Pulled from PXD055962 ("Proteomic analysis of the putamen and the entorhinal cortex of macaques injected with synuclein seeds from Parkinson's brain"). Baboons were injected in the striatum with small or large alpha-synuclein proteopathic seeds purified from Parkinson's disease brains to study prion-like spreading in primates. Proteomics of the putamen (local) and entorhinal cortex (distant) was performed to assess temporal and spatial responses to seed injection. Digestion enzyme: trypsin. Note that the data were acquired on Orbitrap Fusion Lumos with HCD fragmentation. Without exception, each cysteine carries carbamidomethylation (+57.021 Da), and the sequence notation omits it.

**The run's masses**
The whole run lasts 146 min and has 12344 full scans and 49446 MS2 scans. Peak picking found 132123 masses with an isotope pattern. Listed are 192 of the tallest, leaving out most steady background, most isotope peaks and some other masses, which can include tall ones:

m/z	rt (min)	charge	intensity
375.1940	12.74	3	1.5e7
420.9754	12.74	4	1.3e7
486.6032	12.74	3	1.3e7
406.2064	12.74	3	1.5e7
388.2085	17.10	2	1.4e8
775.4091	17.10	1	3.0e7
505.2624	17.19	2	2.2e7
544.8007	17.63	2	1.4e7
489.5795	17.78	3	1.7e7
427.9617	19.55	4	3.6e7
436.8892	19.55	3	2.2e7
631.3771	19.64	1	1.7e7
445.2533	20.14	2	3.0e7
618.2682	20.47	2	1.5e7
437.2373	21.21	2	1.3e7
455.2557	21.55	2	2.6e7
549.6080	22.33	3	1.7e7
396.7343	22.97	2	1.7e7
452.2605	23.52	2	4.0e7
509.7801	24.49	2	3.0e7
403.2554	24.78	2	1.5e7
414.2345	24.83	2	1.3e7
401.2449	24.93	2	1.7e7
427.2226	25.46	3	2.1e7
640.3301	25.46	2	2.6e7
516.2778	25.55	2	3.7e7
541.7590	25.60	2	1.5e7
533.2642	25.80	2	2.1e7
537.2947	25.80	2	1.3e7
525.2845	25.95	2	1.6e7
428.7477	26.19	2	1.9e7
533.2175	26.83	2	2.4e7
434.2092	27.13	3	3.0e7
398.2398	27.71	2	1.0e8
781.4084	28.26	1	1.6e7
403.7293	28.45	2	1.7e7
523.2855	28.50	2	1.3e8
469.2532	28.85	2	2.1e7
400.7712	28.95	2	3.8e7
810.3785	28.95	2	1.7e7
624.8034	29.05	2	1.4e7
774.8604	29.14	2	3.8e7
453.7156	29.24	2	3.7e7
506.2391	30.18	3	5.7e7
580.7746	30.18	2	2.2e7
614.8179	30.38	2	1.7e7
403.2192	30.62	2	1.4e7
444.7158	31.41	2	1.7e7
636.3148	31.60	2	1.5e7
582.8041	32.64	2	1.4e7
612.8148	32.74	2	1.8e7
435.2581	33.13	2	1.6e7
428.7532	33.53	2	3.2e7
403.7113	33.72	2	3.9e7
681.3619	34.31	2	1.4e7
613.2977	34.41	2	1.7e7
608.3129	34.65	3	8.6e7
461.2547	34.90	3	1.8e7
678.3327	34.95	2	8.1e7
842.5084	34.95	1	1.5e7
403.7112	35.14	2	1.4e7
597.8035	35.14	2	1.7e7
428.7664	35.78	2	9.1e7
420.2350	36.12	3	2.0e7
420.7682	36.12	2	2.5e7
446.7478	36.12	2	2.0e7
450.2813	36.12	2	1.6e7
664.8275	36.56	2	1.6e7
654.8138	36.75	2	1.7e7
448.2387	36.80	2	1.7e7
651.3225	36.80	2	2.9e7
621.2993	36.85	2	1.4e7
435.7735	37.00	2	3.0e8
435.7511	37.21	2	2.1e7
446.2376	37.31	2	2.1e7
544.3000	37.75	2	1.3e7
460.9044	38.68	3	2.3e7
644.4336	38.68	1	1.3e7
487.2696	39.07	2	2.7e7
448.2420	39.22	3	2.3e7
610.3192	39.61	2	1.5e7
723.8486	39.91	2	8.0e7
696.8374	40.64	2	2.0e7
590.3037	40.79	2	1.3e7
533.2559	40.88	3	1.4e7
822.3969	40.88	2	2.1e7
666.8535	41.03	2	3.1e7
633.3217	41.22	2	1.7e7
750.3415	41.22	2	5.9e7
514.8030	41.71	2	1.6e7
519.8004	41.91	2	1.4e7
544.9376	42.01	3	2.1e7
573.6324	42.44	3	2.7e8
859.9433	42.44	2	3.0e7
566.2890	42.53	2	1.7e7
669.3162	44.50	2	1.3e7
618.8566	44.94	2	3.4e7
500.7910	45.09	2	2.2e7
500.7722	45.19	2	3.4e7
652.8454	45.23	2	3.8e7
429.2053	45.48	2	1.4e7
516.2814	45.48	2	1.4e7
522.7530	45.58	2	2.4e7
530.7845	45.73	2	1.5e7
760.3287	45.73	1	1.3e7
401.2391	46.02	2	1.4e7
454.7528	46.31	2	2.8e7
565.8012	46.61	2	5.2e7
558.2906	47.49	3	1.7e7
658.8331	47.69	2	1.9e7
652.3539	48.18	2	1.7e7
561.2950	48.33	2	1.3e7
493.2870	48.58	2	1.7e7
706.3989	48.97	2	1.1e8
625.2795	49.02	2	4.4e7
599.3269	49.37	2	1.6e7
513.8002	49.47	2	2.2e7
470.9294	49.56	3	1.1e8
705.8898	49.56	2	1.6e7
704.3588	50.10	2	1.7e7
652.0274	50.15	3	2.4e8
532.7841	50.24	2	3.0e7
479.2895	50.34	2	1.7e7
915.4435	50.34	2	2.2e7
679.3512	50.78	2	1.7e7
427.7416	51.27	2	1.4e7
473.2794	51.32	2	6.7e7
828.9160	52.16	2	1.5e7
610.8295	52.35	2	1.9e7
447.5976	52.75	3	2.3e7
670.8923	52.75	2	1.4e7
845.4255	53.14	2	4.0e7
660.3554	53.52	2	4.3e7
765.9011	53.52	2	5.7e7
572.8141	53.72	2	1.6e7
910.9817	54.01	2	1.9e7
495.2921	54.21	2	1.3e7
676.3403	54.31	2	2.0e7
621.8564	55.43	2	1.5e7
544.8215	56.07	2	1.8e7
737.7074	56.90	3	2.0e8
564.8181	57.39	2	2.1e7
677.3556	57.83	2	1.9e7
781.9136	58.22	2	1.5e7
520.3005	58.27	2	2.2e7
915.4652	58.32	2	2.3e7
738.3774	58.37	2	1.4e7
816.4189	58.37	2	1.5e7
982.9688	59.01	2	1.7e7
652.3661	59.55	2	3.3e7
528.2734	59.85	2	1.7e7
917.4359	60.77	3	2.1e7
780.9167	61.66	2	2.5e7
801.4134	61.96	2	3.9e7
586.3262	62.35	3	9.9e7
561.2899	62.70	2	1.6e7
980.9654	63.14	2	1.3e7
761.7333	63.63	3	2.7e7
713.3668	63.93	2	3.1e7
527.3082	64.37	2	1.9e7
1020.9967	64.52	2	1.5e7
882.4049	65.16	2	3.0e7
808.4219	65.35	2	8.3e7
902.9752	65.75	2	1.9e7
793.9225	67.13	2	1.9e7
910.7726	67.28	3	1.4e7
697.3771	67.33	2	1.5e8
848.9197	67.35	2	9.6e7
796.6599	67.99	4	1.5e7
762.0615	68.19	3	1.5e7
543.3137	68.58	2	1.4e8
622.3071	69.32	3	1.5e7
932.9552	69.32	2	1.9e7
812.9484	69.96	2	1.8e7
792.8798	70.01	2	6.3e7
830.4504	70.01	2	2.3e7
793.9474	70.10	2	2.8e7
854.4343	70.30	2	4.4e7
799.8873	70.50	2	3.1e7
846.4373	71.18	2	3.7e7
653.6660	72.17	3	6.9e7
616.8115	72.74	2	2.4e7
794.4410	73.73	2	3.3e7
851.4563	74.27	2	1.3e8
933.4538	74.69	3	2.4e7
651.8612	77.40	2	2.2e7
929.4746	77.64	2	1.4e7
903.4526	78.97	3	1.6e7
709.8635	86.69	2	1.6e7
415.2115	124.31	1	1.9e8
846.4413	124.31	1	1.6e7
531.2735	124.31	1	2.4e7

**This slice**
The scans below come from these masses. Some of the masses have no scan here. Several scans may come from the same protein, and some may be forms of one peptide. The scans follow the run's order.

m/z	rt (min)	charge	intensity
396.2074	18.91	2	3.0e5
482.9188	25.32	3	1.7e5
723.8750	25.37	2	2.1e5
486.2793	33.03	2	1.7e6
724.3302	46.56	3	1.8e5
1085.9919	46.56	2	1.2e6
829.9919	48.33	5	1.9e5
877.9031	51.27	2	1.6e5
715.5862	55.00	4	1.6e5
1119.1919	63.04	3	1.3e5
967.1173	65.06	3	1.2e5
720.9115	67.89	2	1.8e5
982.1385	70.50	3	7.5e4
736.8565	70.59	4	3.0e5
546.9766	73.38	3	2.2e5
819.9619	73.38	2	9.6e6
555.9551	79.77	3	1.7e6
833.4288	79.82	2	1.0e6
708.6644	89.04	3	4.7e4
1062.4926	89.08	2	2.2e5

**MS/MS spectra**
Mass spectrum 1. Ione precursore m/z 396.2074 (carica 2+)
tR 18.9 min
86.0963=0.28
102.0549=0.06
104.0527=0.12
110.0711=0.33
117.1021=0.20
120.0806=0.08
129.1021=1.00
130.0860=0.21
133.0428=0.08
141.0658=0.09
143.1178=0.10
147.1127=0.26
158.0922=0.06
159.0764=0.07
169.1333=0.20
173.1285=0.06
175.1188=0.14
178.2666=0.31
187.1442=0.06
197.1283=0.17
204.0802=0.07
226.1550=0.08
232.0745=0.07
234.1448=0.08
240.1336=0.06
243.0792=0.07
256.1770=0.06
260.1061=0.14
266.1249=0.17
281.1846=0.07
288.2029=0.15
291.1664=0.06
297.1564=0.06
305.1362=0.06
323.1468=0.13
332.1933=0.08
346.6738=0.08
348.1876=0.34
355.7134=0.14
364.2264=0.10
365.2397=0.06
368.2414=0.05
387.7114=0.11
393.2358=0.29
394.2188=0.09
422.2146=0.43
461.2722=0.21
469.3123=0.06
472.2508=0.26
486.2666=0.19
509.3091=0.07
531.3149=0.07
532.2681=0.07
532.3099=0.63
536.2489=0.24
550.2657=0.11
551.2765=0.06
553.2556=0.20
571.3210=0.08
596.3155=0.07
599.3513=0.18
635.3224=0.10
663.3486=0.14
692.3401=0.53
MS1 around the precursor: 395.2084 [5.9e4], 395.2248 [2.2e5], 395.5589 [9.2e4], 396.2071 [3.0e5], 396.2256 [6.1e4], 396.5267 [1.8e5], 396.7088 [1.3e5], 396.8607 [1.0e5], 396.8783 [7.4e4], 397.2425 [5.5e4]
Assignments: 147.1127 = y1 +K; 234.1448 = y2 +S; 291.1664 = y3 +G; 348.1876 = y4 +G; 461.2722 = y5 +L; 532.3099 = y6 +A; 692.3401 = y7 +C; 346.6738 = y7^2; 260.1061 = b2 +VC; 129.1021 = y1-18; 130.0860 = y1-17; 86.0963 = L/I immonium; 133.0428 = C(cam) immonium
Sequence: VCALGGSK
Certainty: confident

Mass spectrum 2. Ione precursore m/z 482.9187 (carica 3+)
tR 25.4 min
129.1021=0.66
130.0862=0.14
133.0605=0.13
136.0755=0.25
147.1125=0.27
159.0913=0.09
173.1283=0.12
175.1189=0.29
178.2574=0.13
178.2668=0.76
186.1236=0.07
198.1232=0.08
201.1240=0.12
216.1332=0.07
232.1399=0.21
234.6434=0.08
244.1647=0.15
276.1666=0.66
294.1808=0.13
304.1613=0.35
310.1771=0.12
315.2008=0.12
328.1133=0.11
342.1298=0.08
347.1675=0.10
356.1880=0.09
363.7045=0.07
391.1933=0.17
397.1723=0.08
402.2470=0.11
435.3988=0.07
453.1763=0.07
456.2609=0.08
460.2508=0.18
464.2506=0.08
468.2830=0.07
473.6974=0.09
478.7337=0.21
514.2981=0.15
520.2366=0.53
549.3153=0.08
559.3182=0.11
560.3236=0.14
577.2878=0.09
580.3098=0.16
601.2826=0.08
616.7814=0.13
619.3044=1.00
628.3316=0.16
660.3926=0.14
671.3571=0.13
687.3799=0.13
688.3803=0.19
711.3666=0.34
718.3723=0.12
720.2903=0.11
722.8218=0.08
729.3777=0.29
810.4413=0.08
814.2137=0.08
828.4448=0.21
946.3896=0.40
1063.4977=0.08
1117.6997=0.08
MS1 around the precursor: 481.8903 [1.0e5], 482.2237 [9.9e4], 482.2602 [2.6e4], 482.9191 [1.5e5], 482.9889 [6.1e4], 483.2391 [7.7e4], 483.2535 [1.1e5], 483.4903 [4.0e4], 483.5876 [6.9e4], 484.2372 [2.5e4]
Assignments: 175.1189 = y1 +R; 276.1666 = y2 +T; 391.1933 = y3 +D; 520.2366 = y4 +E; 619.3044 = y5 +V; 718.3723 = y6 +V; 216.1332 = b2 +KS; 315.2008 = b3 +V; 628.3316 = b6 +PSE; 729.3777 = b7 +T; 828.4448 = b8 +V; 198.1232 = b2-18; 711.3666 = b7-18; 356.1880 = b7-18^2; 810.4413 = b8-18; 577.2878 = b11-18^2
Sequence: KSVPSETVVEDTR
Certainty: confident

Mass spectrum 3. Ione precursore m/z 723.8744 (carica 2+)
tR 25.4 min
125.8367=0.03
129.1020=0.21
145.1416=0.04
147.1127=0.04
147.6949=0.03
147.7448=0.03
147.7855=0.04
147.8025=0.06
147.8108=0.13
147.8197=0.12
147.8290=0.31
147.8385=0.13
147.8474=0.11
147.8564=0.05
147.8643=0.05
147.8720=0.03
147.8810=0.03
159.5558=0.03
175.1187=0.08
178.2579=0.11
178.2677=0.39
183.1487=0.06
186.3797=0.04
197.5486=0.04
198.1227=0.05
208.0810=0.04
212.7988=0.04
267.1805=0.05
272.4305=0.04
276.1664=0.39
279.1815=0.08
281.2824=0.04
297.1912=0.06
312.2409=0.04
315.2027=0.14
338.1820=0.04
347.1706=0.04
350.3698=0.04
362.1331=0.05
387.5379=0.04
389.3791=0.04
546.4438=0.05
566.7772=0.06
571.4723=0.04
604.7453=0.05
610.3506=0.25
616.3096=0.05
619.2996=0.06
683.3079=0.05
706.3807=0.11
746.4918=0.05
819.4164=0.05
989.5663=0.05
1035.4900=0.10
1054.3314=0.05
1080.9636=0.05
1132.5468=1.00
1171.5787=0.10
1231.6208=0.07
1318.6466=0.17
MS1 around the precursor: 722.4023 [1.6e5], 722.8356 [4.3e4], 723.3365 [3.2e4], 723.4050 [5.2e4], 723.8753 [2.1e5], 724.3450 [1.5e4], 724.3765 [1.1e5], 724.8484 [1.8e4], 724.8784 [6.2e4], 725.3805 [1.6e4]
The same neutral mass as scan 2, at another charge and at about the same time. The peaks in common include scan 2's b3, y1, y2 and y5.
Assignments: 175.1187 = y1 +R; 276.1664 = y2 +T; 619.2996 = y5 +VED; 819.4164 = y7 +TV; 1035.4900 = y9 +SE; 1132.5468 = y10 +P; 566.7772 = y10^2; 1231.6208 = y11 +V; 616.3096 = y11^2; 1318.6466 = y12 +S; 315.2027 = b3 +KSV; 1171.5787 = b11; 198.1227 = b2-18; 297.1912 = b3-18
Sequence: KSVPSETVVEDTR
Certainty: confident

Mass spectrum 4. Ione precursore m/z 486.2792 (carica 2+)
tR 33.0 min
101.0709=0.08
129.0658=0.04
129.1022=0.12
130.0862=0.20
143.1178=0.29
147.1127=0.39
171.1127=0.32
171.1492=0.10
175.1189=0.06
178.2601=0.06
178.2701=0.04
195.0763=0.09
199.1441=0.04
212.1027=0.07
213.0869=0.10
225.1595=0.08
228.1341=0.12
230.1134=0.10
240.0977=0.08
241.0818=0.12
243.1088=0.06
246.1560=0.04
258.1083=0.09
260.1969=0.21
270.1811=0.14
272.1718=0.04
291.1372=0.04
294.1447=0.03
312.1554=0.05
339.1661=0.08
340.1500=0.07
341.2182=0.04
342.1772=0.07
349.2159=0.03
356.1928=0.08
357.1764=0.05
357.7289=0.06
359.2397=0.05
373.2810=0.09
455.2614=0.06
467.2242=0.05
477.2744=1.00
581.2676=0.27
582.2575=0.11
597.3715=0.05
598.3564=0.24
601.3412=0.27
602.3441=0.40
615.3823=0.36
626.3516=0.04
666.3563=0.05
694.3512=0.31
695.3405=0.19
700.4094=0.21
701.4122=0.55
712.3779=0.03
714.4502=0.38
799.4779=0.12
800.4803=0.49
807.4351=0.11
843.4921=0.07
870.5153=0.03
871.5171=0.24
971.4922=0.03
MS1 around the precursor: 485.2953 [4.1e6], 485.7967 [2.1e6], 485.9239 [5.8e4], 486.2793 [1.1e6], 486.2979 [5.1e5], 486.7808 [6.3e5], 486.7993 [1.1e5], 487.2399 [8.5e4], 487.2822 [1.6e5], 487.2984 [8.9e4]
Assignments: 147.1127 = y1 +K; 260.1969 = y2 +I; 373.2810 = y3 +L; 615.3823 = y5 +QN; 714.4502 = y6 +V; 357.7289 = y6^2; 843.4921 = y7 +E; 258.1083 = b2 +QE; 357.1764 = b3 +V; 129.1022 = y1-18; 130.0862 = y1-17; 598.3564 = y5-17; 349.2159 = y6-17^2; 240.0977 = b2-18; 241.0818 = b2-17; 339.1661 = b3-18; 340.1500 = b3-17; 467.2242 = b4-18; 581.2676 = b5-18; 582.2575 = b5-17; 694.3512 = b6-18; 695.3405 = b6-17; 807.4351 = b7-18; 101.0709 = a1; 230.1134 = a2; 477.2744 = parent-18^2; 228.1341 = VQ internal; 243.1088 = QN internal; 341.2182 = NLI internal; 342.1772 = VQN internal; 356.1928 = QNL internal; 455.2614 = VQNL internal
Sequence: QEVQNLIK
Certainty: confident
Likely also present: VAVVNQIAR (2+), giving 171.1127 = b2; 175.1189 = y1; 246.1560 = y2; 270.1811 = b3; 359.2397 = y3; 601.3412 = y5; 700.4094 = y6; 799.4779 = y7; 870.5153 = y8

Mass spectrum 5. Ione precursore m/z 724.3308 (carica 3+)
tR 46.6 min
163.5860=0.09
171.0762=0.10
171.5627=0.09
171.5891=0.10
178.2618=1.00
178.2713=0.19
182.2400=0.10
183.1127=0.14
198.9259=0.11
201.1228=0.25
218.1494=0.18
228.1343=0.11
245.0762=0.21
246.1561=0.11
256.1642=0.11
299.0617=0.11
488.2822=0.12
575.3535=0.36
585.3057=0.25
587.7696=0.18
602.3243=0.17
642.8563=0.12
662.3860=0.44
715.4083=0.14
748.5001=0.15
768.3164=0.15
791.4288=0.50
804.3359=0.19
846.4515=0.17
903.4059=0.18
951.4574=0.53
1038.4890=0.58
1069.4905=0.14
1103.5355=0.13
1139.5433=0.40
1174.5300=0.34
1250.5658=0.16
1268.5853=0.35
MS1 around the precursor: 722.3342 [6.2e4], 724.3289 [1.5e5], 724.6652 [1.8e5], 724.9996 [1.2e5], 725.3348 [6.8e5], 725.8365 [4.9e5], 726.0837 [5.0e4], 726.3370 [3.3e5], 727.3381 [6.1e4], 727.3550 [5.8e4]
Assignments: 218.1494 = y2 +AK; 575.3535 = y5 +PFL; 662.3860 = y6 +S; 791.4288 = y7 +E; 951.4574 = y8 +C; 1038.4890 = y9 +S; 1139.5433 = y10 +T; 1268.5853 = y11 +E; 804.3359 = b8; 903.4059 = b9 +V; 201.1228 = y2-17; 1250.5658 = y11-18; 228.1343 = QV internal
Sequence: ATGEESTQVETSCESPFLAK
Certainty: fairly confident

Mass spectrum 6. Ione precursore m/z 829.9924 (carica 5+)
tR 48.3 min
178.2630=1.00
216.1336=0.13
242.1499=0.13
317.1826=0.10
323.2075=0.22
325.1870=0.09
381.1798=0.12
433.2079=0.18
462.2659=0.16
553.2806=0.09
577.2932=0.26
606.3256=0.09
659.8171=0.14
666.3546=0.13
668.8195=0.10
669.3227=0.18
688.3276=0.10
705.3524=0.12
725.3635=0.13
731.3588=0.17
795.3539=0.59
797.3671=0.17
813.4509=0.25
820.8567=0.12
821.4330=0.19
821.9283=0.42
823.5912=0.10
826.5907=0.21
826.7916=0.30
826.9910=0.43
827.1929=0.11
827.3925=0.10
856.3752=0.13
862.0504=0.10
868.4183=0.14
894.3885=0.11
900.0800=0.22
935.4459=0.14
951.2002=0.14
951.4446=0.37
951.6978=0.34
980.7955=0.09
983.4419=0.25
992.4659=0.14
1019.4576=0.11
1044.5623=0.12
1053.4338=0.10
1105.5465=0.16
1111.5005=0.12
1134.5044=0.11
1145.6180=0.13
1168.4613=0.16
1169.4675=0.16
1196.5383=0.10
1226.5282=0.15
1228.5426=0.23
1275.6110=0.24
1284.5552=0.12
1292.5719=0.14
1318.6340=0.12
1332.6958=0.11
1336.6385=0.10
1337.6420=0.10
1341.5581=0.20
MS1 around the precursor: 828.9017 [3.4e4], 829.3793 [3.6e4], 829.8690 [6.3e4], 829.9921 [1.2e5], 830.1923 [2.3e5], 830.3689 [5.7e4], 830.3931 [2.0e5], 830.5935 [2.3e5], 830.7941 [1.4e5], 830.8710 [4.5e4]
Assignments: 381.1798 = y3 +M(ox)SK; 795.3539 = y7; 1053.4338 = y9 +EE; 1168.4613 = y10 +D; 820.8567 = y14^2; 894.3885 = y15^2 +F; 1019.4576 = y17^2 +HI; 1134.5044 = y19^2 +TE; 1228.5426 = y21^2 +TS; 1292.5719 = y22^2 +Q; 862.0504 = y22^3; 1336.6385 = b13; 668.8195 = b13^2; 725.3635 = b14^2 +I; 216.1336 = y2-18; 731.3588 = y7-64; 1196.5383 = y21-64^2; 325.1870 = b6-18^2; 1318.6340 = b13-18; 659.8171 = b13-18^2; 317.1826 = a3; 826.5907 = parent-17^5; 242.1499 = AGI internal; 323.2075 = KPP internal; 606.3256 = PPKPAD internal; 826.7916 = parent-17^5 isotope; 826.9910 = parent-17^5 2nd isotope; 827.1929 = parent-17^5 3rd isotope; 1169.4675 = y10 isotope; 1337.6420 = b13 isotope
Sequence: ESKPPKPADEEAGIIQTSTEHIFSEQKDEEPTTDM(ox)SK
Certainty: fairly confident

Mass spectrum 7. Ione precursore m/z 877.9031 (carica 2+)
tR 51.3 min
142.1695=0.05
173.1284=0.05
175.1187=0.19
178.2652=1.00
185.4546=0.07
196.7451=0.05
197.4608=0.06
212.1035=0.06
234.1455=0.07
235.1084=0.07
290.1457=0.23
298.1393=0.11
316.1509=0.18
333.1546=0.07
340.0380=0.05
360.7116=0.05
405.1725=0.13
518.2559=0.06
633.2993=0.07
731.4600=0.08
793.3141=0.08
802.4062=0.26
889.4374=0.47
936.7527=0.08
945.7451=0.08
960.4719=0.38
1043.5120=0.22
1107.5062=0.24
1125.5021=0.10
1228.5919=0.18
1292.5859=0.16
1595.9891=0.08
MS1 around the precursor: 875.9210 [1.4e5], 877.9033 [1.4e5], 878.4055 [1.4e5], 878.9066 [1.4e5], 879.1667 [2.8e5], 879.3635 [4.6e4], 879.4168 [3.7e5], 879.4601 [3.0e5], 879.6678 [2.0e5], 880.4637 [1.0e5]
Assignments: 175.1187 = y1 +R; 290.1457 = y2 +D; 405.1725 = y3 +D; 518.2559 = y4 +I; 802.4062 = y7 +GLN; 889.4374 = y8 +S; 960.4719 = y9 +A; 1107.5062 = y10 +M(ox); 1292.5859 = y12 +GQ; 316.1509 = b3 +ISD; 1043.5120 = y10-64; 1228.5919 = y12-64; 298.1393 = b3-18; 173.1284 = a2; 333.1546 = FGQ internal
Sequence: ISDFGQM(ox)ASGLNIDDR
Certainty: confident

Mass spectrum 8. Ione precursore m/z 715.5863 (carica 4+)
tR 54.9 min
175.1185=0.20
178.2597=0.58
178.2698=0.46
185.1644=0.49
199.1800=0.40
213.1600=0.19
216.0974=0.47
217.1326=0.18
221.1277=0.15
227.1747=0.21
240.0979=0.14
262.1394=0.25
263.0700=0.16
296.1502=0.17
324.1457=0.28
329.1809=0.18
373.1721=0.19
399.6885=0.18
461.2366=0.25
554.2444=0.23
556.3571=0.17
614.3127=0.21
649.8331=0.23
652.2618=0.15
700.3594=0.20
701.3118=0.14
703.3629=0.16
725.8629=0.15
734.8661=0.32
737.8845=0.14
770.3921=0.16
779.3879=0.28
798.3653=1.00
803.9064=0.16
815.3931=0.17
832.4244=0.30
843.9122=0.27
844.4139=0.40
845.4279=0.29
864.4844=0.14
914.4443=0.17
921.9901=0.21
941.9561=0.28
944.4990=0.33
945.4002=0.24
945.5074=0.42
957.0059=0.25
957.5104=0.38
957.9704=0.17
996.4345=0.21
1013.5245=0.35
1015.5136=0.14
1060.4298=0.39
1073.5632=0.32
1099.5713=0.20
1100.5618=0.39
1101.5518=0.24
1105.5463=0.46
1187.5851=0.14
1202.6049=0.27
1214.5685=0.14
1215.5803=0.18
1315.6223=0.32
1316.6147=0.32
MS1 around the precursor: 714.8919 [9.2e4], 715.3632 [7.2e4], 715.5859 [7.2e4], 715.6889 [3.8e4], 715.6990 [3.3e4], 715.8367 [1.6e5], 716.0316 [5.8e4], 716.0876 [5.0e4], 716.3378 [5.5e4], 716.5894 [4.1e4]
Assignments: 262.1394 = y2 +DK; 554.2444 = y4 +YE; 701.3118 = y5 +F; 798.3653 = y6 +P; 399.6885 = y6^2; 945.4002 = y7 +M(ox); 1060.4298 = y8 +D; 1099.5713 = b10; 614.3127 = b12^2 +GA; 649.8331 = b13^2 +A; 700.3594 = b14^2 +T; 779.3879 = b16^2 +SA; 843.9122 = b17^2 +E; 957.9704 = b19^2 +LD; 373.1721 = y3-18; 996.4345 = y8-64; 734.8661 = b15-18^2; 770.3921 = b16-18^2; 652.2618 = PFYED internal; 844.4139 = b17^2 isotope
Sequence: VDDKDKIEGVGAATSAELDM(ox)PFYEDK
Certainty: fairly confident

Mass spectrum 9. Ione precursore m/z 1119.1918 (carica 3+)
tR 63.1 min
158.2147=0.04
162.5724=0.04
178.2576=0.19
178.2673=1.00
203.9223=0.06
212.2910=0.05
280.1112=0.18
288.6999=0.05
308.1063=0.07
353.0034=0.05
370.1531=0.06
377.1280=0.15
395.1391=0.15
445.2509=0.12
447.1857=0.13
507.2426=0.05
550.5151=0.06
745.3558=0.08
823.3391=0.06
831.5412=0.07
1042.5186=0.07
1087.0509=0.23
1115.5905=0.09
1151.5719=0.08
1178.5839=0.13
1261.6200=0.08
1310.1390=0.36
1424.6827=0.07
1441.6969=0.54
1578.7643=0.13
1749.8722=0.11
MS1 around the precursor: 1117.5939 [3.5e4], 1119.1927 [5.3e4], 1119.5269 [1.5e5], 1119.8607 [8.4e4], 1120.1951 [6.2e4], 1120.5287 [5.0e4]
Assignments: 445.2509 = y4; 745.3558 = y8; 1115.5905 = y12; 1441.6969 = y16; 1578.7643 = y17 +H; 1087.0509 = y23^2; 1151.5719 = y24^2 +E; 1261.6200 = y26^2 +GY; 1310.1390 = y27^2 +P; 1424.6827 = y29^2 +DN; 308.1063 = b2 +CF; 395.1391 = b3 +S; 377.1280 = b3-18; 280.1112 = a2; 447.1857 = PGYE internal
Sequence: CFSIDNPGYEPEVVAVHPGGDTVAVGGADGNVR
Certainty: fairly confident

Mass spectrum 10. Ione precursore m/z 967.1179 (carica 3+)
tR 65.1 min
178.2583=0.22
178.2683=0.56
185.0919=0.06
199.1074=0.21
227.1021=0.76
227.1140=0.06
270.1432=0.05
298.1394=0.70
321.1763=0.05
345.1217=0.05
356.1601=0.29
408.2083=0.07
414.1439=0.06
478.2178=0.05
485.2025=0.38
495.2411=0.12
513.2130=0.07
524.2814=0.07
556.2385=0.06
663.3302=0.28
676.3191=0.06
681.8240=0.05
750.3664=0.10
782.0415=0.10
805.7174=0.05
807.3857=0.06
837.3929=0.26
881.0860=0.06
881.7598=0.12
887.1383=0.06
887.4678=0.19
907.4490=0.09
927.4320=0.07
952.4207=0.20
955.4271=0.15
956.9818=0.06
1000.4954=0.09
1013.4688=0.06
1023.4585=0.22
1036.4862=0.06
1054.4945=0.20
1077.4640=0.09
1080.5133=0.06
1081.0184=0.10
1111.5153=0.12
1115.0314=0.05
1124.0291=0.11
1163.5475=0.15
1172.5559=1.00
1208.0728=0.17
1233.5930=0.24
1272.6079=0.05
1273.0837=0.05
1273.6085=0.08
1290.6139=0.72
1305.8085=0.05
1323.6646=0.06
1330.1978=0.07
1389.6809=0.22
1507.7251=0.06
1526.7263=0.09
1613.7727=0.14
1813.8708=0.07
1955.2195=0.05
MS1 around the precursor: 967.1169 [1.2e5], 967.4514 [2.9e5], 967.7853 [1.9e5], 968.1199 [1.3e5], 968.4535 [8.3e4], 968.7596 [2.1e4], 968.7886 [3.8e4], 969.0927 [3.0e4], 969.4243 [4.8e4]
Assignments: 321.1763 = y3 +SSK; 408.2083 = y4 +S; 495.2411 = y5 +S; 663.3302 = y7 +PA; 750.3664 = y8 +S; 837.3929 = y9 +S; 952.4207 = y10 +D; 1023.4585 = y11 +A; 1233.5930 = y13 +PI; 1290.6139 = y14 +G; 1389.6809 = y15 +V; 1613.7727 = y17 +SH; 807.3857 = y17^2; 907.4490 = y19^2 +SI; 956.9818 = y20^2 +V; 1000.4954 = y21^2 +S; 1080.5133 = y22^2 +C; 1124.0291 = y23^2 +S; 1172.5559 = y24^2 +P; 1208.0728 = y25^2 +A; 881.0860 = y27^3 +PE; 356.1601 = b3 +(pyro)-QFP; 485.2025 = b4 +E; 556.2385 = b5 +A; 478.2178 = y5-17; 1115.0314 = y23-18^2; 1163.5475 = y24-18^2; 185.0919 = PS internal; 199.1074 = PE-28 internal; 227.1021 = PE internal; 298.1394 = PEA internal; 345.1217 = PSC internal; 1081.0184 = y22^2 isotope
Sequence: (pyro)-QFPEAPSCSVSISHVGPIADSSPASSSSK
Certainty: confident

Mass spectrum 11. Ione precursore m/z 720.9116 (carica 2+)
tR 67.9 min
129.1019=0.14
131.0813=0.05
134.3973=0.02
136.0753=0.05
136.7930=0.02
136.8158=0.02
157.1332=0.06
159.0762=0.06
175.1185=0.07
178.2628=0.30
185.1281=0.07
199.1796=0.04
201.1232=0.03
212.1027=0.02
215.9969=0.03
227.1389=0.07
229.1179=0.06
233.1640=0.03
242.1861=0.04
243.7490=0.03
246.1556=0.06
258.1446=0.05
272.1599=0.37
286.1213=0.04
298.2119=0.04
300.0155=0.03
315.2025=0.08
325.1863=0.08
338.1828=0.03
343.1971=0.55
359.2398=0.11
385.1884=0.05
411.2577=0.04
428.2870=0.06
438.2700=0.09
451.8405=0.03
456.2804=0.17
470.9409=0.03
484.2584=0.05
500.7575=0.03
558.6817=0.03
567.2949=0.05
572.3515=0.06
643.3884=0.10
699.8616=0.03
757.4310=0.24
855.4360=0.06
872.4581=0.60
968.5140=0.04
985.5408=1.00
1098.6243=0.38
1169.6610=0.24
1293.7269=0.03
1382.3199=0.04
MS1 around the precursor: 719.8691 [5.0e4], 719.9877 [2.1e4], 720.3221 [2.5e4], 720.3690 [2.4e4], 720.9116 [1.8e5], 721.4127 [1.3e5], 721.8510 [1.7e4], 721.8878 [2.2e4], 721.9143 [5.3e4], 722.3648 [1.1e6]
Assignments: 175.1185 = y1 +R; 246.1556 = y2 +A; 359.2398 = y3 +L; 572.3515 = y5 +NV; 643.3884 = y6 +A; 757.4310 = y7 +N; 872.4581 = y8 +D; 985.5408 = y9 +L; 1098.6243 = y10 +I; 1169.6610 = y11 +A; 159.0762 = b2 +SA; 272.1599 = b3 +L; 343.1971 = b4 +A; 456.2804 = b5 +I; 855.4360 = y8-17; 968.5140 = y9-17; 325.1863 = b4-18; 438.2700 = b5-18; 131.0813 = a2; 315.2025 = a4; 428.2870 = a5; 157.1332 = AL-28 internal; 185.1281 = AL internal; 201.1232 = LD-28 internal; 229.1179 = LD internal; 298.2119 = LAI internal
Sequence: SALAILDNANVLAR
Certainty: confident

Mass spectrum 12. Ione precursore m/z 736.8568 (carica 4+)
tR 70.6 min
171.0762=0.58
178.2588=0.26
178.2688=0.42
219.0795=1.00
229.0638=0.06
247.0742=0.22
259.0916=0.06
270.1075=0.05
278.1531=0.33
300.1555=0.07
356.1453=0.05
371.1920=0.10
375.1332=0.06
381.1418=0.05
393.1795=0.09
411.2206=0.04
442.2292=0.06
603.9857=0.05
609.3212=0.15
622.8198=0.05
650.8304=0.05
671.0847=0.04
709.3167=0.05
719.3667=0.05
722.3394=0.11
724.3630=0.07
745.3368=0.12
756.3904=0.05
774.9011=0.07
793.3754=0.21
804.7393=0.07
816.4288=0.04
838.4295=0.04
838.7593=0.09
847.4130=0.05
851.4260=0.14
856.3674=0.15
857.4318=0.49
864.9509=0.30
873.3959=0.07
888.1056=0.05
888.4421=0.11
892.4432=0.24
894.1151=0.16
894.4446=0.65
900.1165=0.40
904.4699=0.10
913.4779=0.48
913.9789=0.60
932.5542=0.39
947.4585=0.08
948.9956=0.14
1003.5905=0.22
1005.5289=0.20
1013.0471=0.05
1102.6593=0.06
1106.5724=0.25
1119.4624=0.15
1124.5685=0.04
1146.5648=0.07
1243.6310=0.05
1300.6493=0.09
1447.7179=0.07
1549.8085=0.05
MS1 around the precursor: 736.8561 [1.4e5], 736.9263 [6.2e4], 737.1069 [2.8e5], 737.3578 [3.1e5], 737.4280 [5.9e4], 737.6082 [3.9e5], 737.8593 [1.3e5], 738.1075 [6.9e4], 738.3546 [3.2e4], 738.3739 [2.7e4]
Assignments: 278.1531 = y2 +MK; 393.1795 = y3 +D; 722.3394 = y6 +SLE; 793.3754 = y7 +A; 892.4432 = y8 +V; 1005.5289 = y9 +L; 1106.5724 = y10 +T; 1243.6310 = y11 +H; 1300.6493 = y12 +G; 650.8304 = y12^2; 1447.7179 = y13 +F; 724.3630 = y13^2; 816.4288 = y15^2 +AL; 864.9509 = y16^2 +P; 913.4779 = y17^2 +P; 609.3212 = y17^3; 948.9956 = y18^2 +A; 1013.0471 = y19^2 +K; 804.7393 = y22^3 +EEE; 838.4295 = y23^3 +T; 857.4318 = y24^3 +G; 900.1165 = y25^3 +Q; 247.0742 = b2 +DM; 375.1332 = b3 +Q; 1119.4624 = b10; 904.4699 = y17-18^2; 229.0638 = b2-18; 219.0795 = a2; 259.0916 = EE internal; 838.7593 = y23^3 isotope; 913.9789 = y17^2 isotope
Sequence: DMQGTEEEKAPPALFGHTLVASLEDMK
Certainty: confident

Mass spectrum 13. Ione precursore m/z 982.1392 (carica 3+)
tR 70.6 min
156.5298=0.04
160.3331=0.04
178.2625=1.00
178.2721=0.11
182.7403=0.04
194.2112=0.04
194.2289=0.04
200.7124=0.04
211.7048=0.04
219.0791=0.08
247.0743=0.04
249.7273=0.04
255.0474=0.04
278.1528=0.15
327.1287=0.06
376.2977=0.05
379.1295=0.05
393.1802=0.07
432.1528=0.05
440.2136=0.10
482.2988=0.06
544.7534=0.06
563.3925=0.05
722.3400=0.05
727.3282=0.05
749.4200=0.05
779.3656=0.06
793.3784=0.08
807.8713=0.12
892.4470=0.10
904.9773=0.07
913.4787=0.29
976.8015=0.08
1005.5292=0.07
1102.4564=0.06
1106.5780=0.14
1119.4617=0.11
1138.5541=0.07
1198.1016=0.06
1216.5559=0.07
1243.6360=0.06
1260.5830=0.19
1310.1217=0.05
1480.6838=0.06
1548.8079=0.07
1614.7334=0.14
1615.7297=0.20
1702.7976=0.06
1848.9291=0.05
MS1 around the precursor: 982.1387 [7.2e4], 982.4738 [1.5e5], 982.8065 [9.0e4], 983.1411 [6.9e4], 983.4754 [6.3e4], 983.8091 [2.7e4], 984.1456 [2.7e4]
The same neutral mass as scan 12, in a different charge state and at about the same time. Shared peaks include that scan's y3, y6, y7, y8, y9, y10, y11 and y17^2.
Assignments: 278.1528 = y2 +MK; 393.1802 = y3 +D; 722.3400 = y6 +SLE; 793.3784 = y7 +A; 892.4470 = y8 +V; 1005.5292 = y9 +L; 1106.5780 = y10 +T; 1243.6360 = y11 +H; 913.4787 = y17^2; 247.0743 = b2 +DM; 432.1528 = b4 +QG; 1119.4617 = b10; 1198.1016 = y22-17^2; 219.0791 = a2
Sequence: DMQGTEEEKAPPALFGHTLVASLEDMK
Certainty: fairly confident

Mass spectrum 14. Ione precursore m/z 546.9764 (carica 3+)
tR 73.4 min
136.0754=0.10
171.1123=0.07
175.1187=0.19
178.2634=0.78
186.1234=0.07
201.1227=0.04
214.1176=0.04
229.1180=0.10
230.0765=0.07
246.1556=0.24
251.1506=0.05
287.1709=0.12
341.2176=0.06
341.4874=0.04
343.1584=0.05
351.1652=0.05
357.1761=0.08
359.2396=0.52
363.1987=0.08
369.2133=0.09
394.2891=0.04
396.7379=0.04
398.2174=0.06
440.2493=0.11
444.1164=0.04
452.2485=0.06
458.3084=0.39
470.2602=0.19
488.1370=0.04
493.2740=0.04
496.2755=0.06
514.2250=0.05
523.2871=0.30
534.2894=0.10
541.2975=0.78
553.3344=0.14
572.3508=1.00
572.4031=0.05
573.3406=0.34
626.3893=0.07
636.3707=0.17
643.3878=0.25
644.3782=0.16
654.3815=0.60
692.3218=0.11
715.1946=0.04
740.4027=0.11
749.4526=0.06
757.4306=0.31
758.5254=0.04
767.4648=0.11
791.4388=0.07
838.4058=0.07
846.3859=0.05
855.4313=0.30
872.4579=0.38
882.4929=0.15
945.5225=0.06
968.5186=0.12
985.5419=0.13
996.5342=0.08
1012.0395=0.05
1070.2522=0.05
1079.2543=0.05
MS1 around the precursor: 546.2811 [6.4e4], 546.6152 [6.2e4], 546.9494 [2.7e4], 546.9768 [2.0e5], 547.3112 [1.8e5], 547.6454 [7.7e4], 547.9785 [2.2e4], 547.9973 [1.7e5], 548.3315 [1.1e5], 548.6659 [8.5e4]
Relative to scan 11, this peptide measures about 198.10 Da heavier. Recurring here: that scan's y1, y2, y3, y5, y6, y7, y8 and y9. Moved by the same mass: scan 11's b2 to 357.1761 (b4 here), b3 to 470.2602 (b5 here), b4 to 541.2975 (b6 here), b5 to 654.3815 (b7 here).
Assignments: 175.1187 = y1 +R; 246.1556 = y2 +A; 359.2396 = y3 +L; 458.3084 = y4 +V; 572.3508 = y5 +N; 643.3878 = y6 +A; 757.4306 = y7 +N; 872.4579 = y8 +D; 985.5419 = y9 +L; 493.2740 = y9^2; 357.1761 = b4; 470.2602 = b5 +L; 541.2975 = b6 +A; 654.3815 = b7 +I; 767.4648 = b8 +L; 882.4929 = b9 +D; 996.5342 = b10 +N; 740.4027 = y7-17; 855.4313 = y8-17; 968.5186 = y9-17; 452.2485 = b5-18; 523.2871 = b6-18; 636.3707 = b7-18; 749.4526 = b8-18; 171.1123 = a2; 626.3893 = a7; 186.1234 = NV-28 internal; 201.1227 = LD-28 internal; 214.1176 = NV internal; 229.1180 = LD internal; 230.0765 = DN internal; 343.1584 = LDN internal; 369.2133 = PSAL internal; 440.2493 = PSALA internal; 553.3344 = PSALAI internal
Sequence: TPSALAILDNANVLAR
Certainty: confident

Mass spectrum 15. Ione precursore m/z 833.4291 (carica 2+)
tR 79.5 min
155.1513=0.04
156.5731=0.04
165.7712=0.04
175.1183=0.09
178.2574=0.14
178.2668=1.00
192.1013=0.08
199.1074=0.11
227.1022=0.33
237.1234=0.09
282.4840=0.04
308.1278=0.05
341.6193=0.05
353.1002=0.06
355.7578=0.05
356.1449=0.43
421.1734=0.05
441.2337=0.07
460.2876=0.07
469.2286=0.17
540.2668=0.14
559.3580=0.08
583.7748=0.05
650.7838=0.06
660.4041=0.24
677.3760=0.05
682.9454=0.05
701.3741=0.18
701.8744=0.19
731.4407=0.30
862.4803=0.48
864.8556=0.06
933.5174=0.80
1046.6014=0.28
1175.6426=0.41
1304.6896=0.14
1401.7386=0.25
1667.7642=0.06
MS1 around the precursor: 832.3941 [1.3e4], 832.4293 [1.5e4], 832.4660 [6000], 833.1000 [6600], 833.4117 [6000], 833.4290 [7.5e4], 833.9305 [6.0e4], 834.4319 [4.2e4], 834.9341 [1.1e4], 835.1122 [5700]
Assignments: 175.1183 = y1 +R; 460.2876 = y4 +TAL; 559.3580 = y5 +V; 660.4041 = y6 +T; 731.4407 = y7 +A; 862.4803 = y8 +M; 933.5174 = y9 +A; 1046.6014 = y10 +I; 1175.6426 = y11 +E; 1304.6896 = y12 +E; 1401.7386 = y13 +P; 701.3741 = y13^2; 237.1234 = a2; 199.1074 = TP internal; 227.1022 = PE internal; 356.1449 = PEE internal; 469.2286 = PEEI internal; 540.2668 = PEEIA internal; 701.8744 = y13^2 isotope
Sequence: YTPEEIAMATVTALR
Certainty: confident

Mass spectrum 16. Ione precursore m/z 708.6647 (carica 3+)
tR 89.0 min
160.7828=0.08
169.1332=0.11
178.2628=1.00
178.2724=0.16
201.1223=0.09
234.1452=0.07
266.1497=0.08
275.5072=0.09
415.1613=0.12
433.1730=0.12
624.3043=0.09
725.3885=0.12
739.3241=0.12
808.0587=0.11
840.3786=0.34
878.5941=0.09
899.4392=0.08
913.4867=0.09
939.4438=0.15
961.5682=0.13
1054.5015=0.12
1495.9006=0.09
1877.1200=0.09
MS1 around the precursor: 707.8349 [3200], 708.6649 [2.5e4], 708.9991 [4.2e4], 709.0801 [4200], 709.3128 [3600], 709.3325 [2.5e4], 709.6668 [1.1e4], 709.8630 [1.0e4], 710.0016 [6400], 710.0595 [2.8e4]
Assignments: 234.1452 = y2 +SK; 624.3043 = y6; 739.3241 = y7 +D; 840.3786 = y8 +T; 939.4438 = y9 +V
Sequence: (pyro)-QDSFPVSLEQAVTDSAMTSK
Certainty: fairly confident

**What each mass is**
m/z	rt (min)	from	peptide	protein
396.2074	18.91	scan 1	VCALGGSK	WDR1
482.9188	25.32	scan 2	KSVPSETVVEDTR	MAP2
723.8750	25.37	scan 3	KSVPSETVVEDTR	MAP2
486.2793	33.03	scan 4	QEVQNLIK	DPYSL3
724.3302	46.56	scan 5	ATGEESTQVETSCESPFLAK	MAP2
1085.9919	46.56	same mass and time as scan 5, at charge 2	ATGEESTQVETSCESPFLAK	MAP2
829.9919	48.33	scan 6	ESKPPKPADEEAGIIQTSTEHIFSEQKDEEPTTDM(ox)SK	MAP2
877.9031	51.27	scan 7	ISDFGQM(ox)ASGLNIDDR	MAP2
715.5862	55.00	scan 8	VDDKDKIEGVGAATSAELDM(ox)PFYEDK	MAP2
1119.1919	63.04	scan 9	CFSIDNPGYEPEVVAVHPGGDTVAVGGADGNVR	WDR1
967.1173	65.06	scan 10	(pyro)-QFPEAPSCSVSISHVGPIADSSPASSSSK	PHF24
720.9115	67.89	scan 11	SALAILDNANVLAR	ALDOC
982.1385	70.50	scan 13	DMQGTEEEKAPPALFGHTLVASLEDMK	MAP2
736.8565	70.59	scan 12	DMQGTEEEKAPPALFGHTLVASLEDMK	MAP2
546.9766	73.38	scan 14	TPSALAILDNANVLAR	ALDOC
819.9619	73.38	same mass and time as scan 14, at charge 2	TPSALAILDNANVLAR	ALDOC
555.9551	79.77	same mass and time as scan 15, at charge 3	YTPEEIAMATVTALR	ALDOC
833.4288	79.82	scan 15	YTPEEIAMATVTALR	ALDOC
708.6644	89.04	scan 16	(pyro)-QDSFPVSLEQAVTDSAMTSK	MAP2
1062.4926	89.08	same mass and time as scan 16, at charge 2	(pyro)-QDSFPVSLEQAVTDSAMTSK	MAP2

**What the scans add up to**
- Scans 1 and 9: 2 peptides of WD repeat-containing protein 1 (WDR1, A0A8I5NCN5, Papio anubis). These scans cover residues 224-231 and 438-470 of its 606 residues.
- Scans 2, 3, 5, 6, 7, 8, 12, 13 and 16: 7 peptides of Microtubule-associated protein (MAP2, A0A8I5NUT6, Papio anubis). These scans cover residues 294-320, 541-597, 623-648, 856-875, 914-926 and 1132-1147 of its 1994 residues.
- Scans 11, 14 and 15: 3 peptides of Fructose-bisphosphate aldolase (ALDOC, A0A096P398, Papio anubis). These scans cover residues 158-173 and 244-258 of its 364 residues.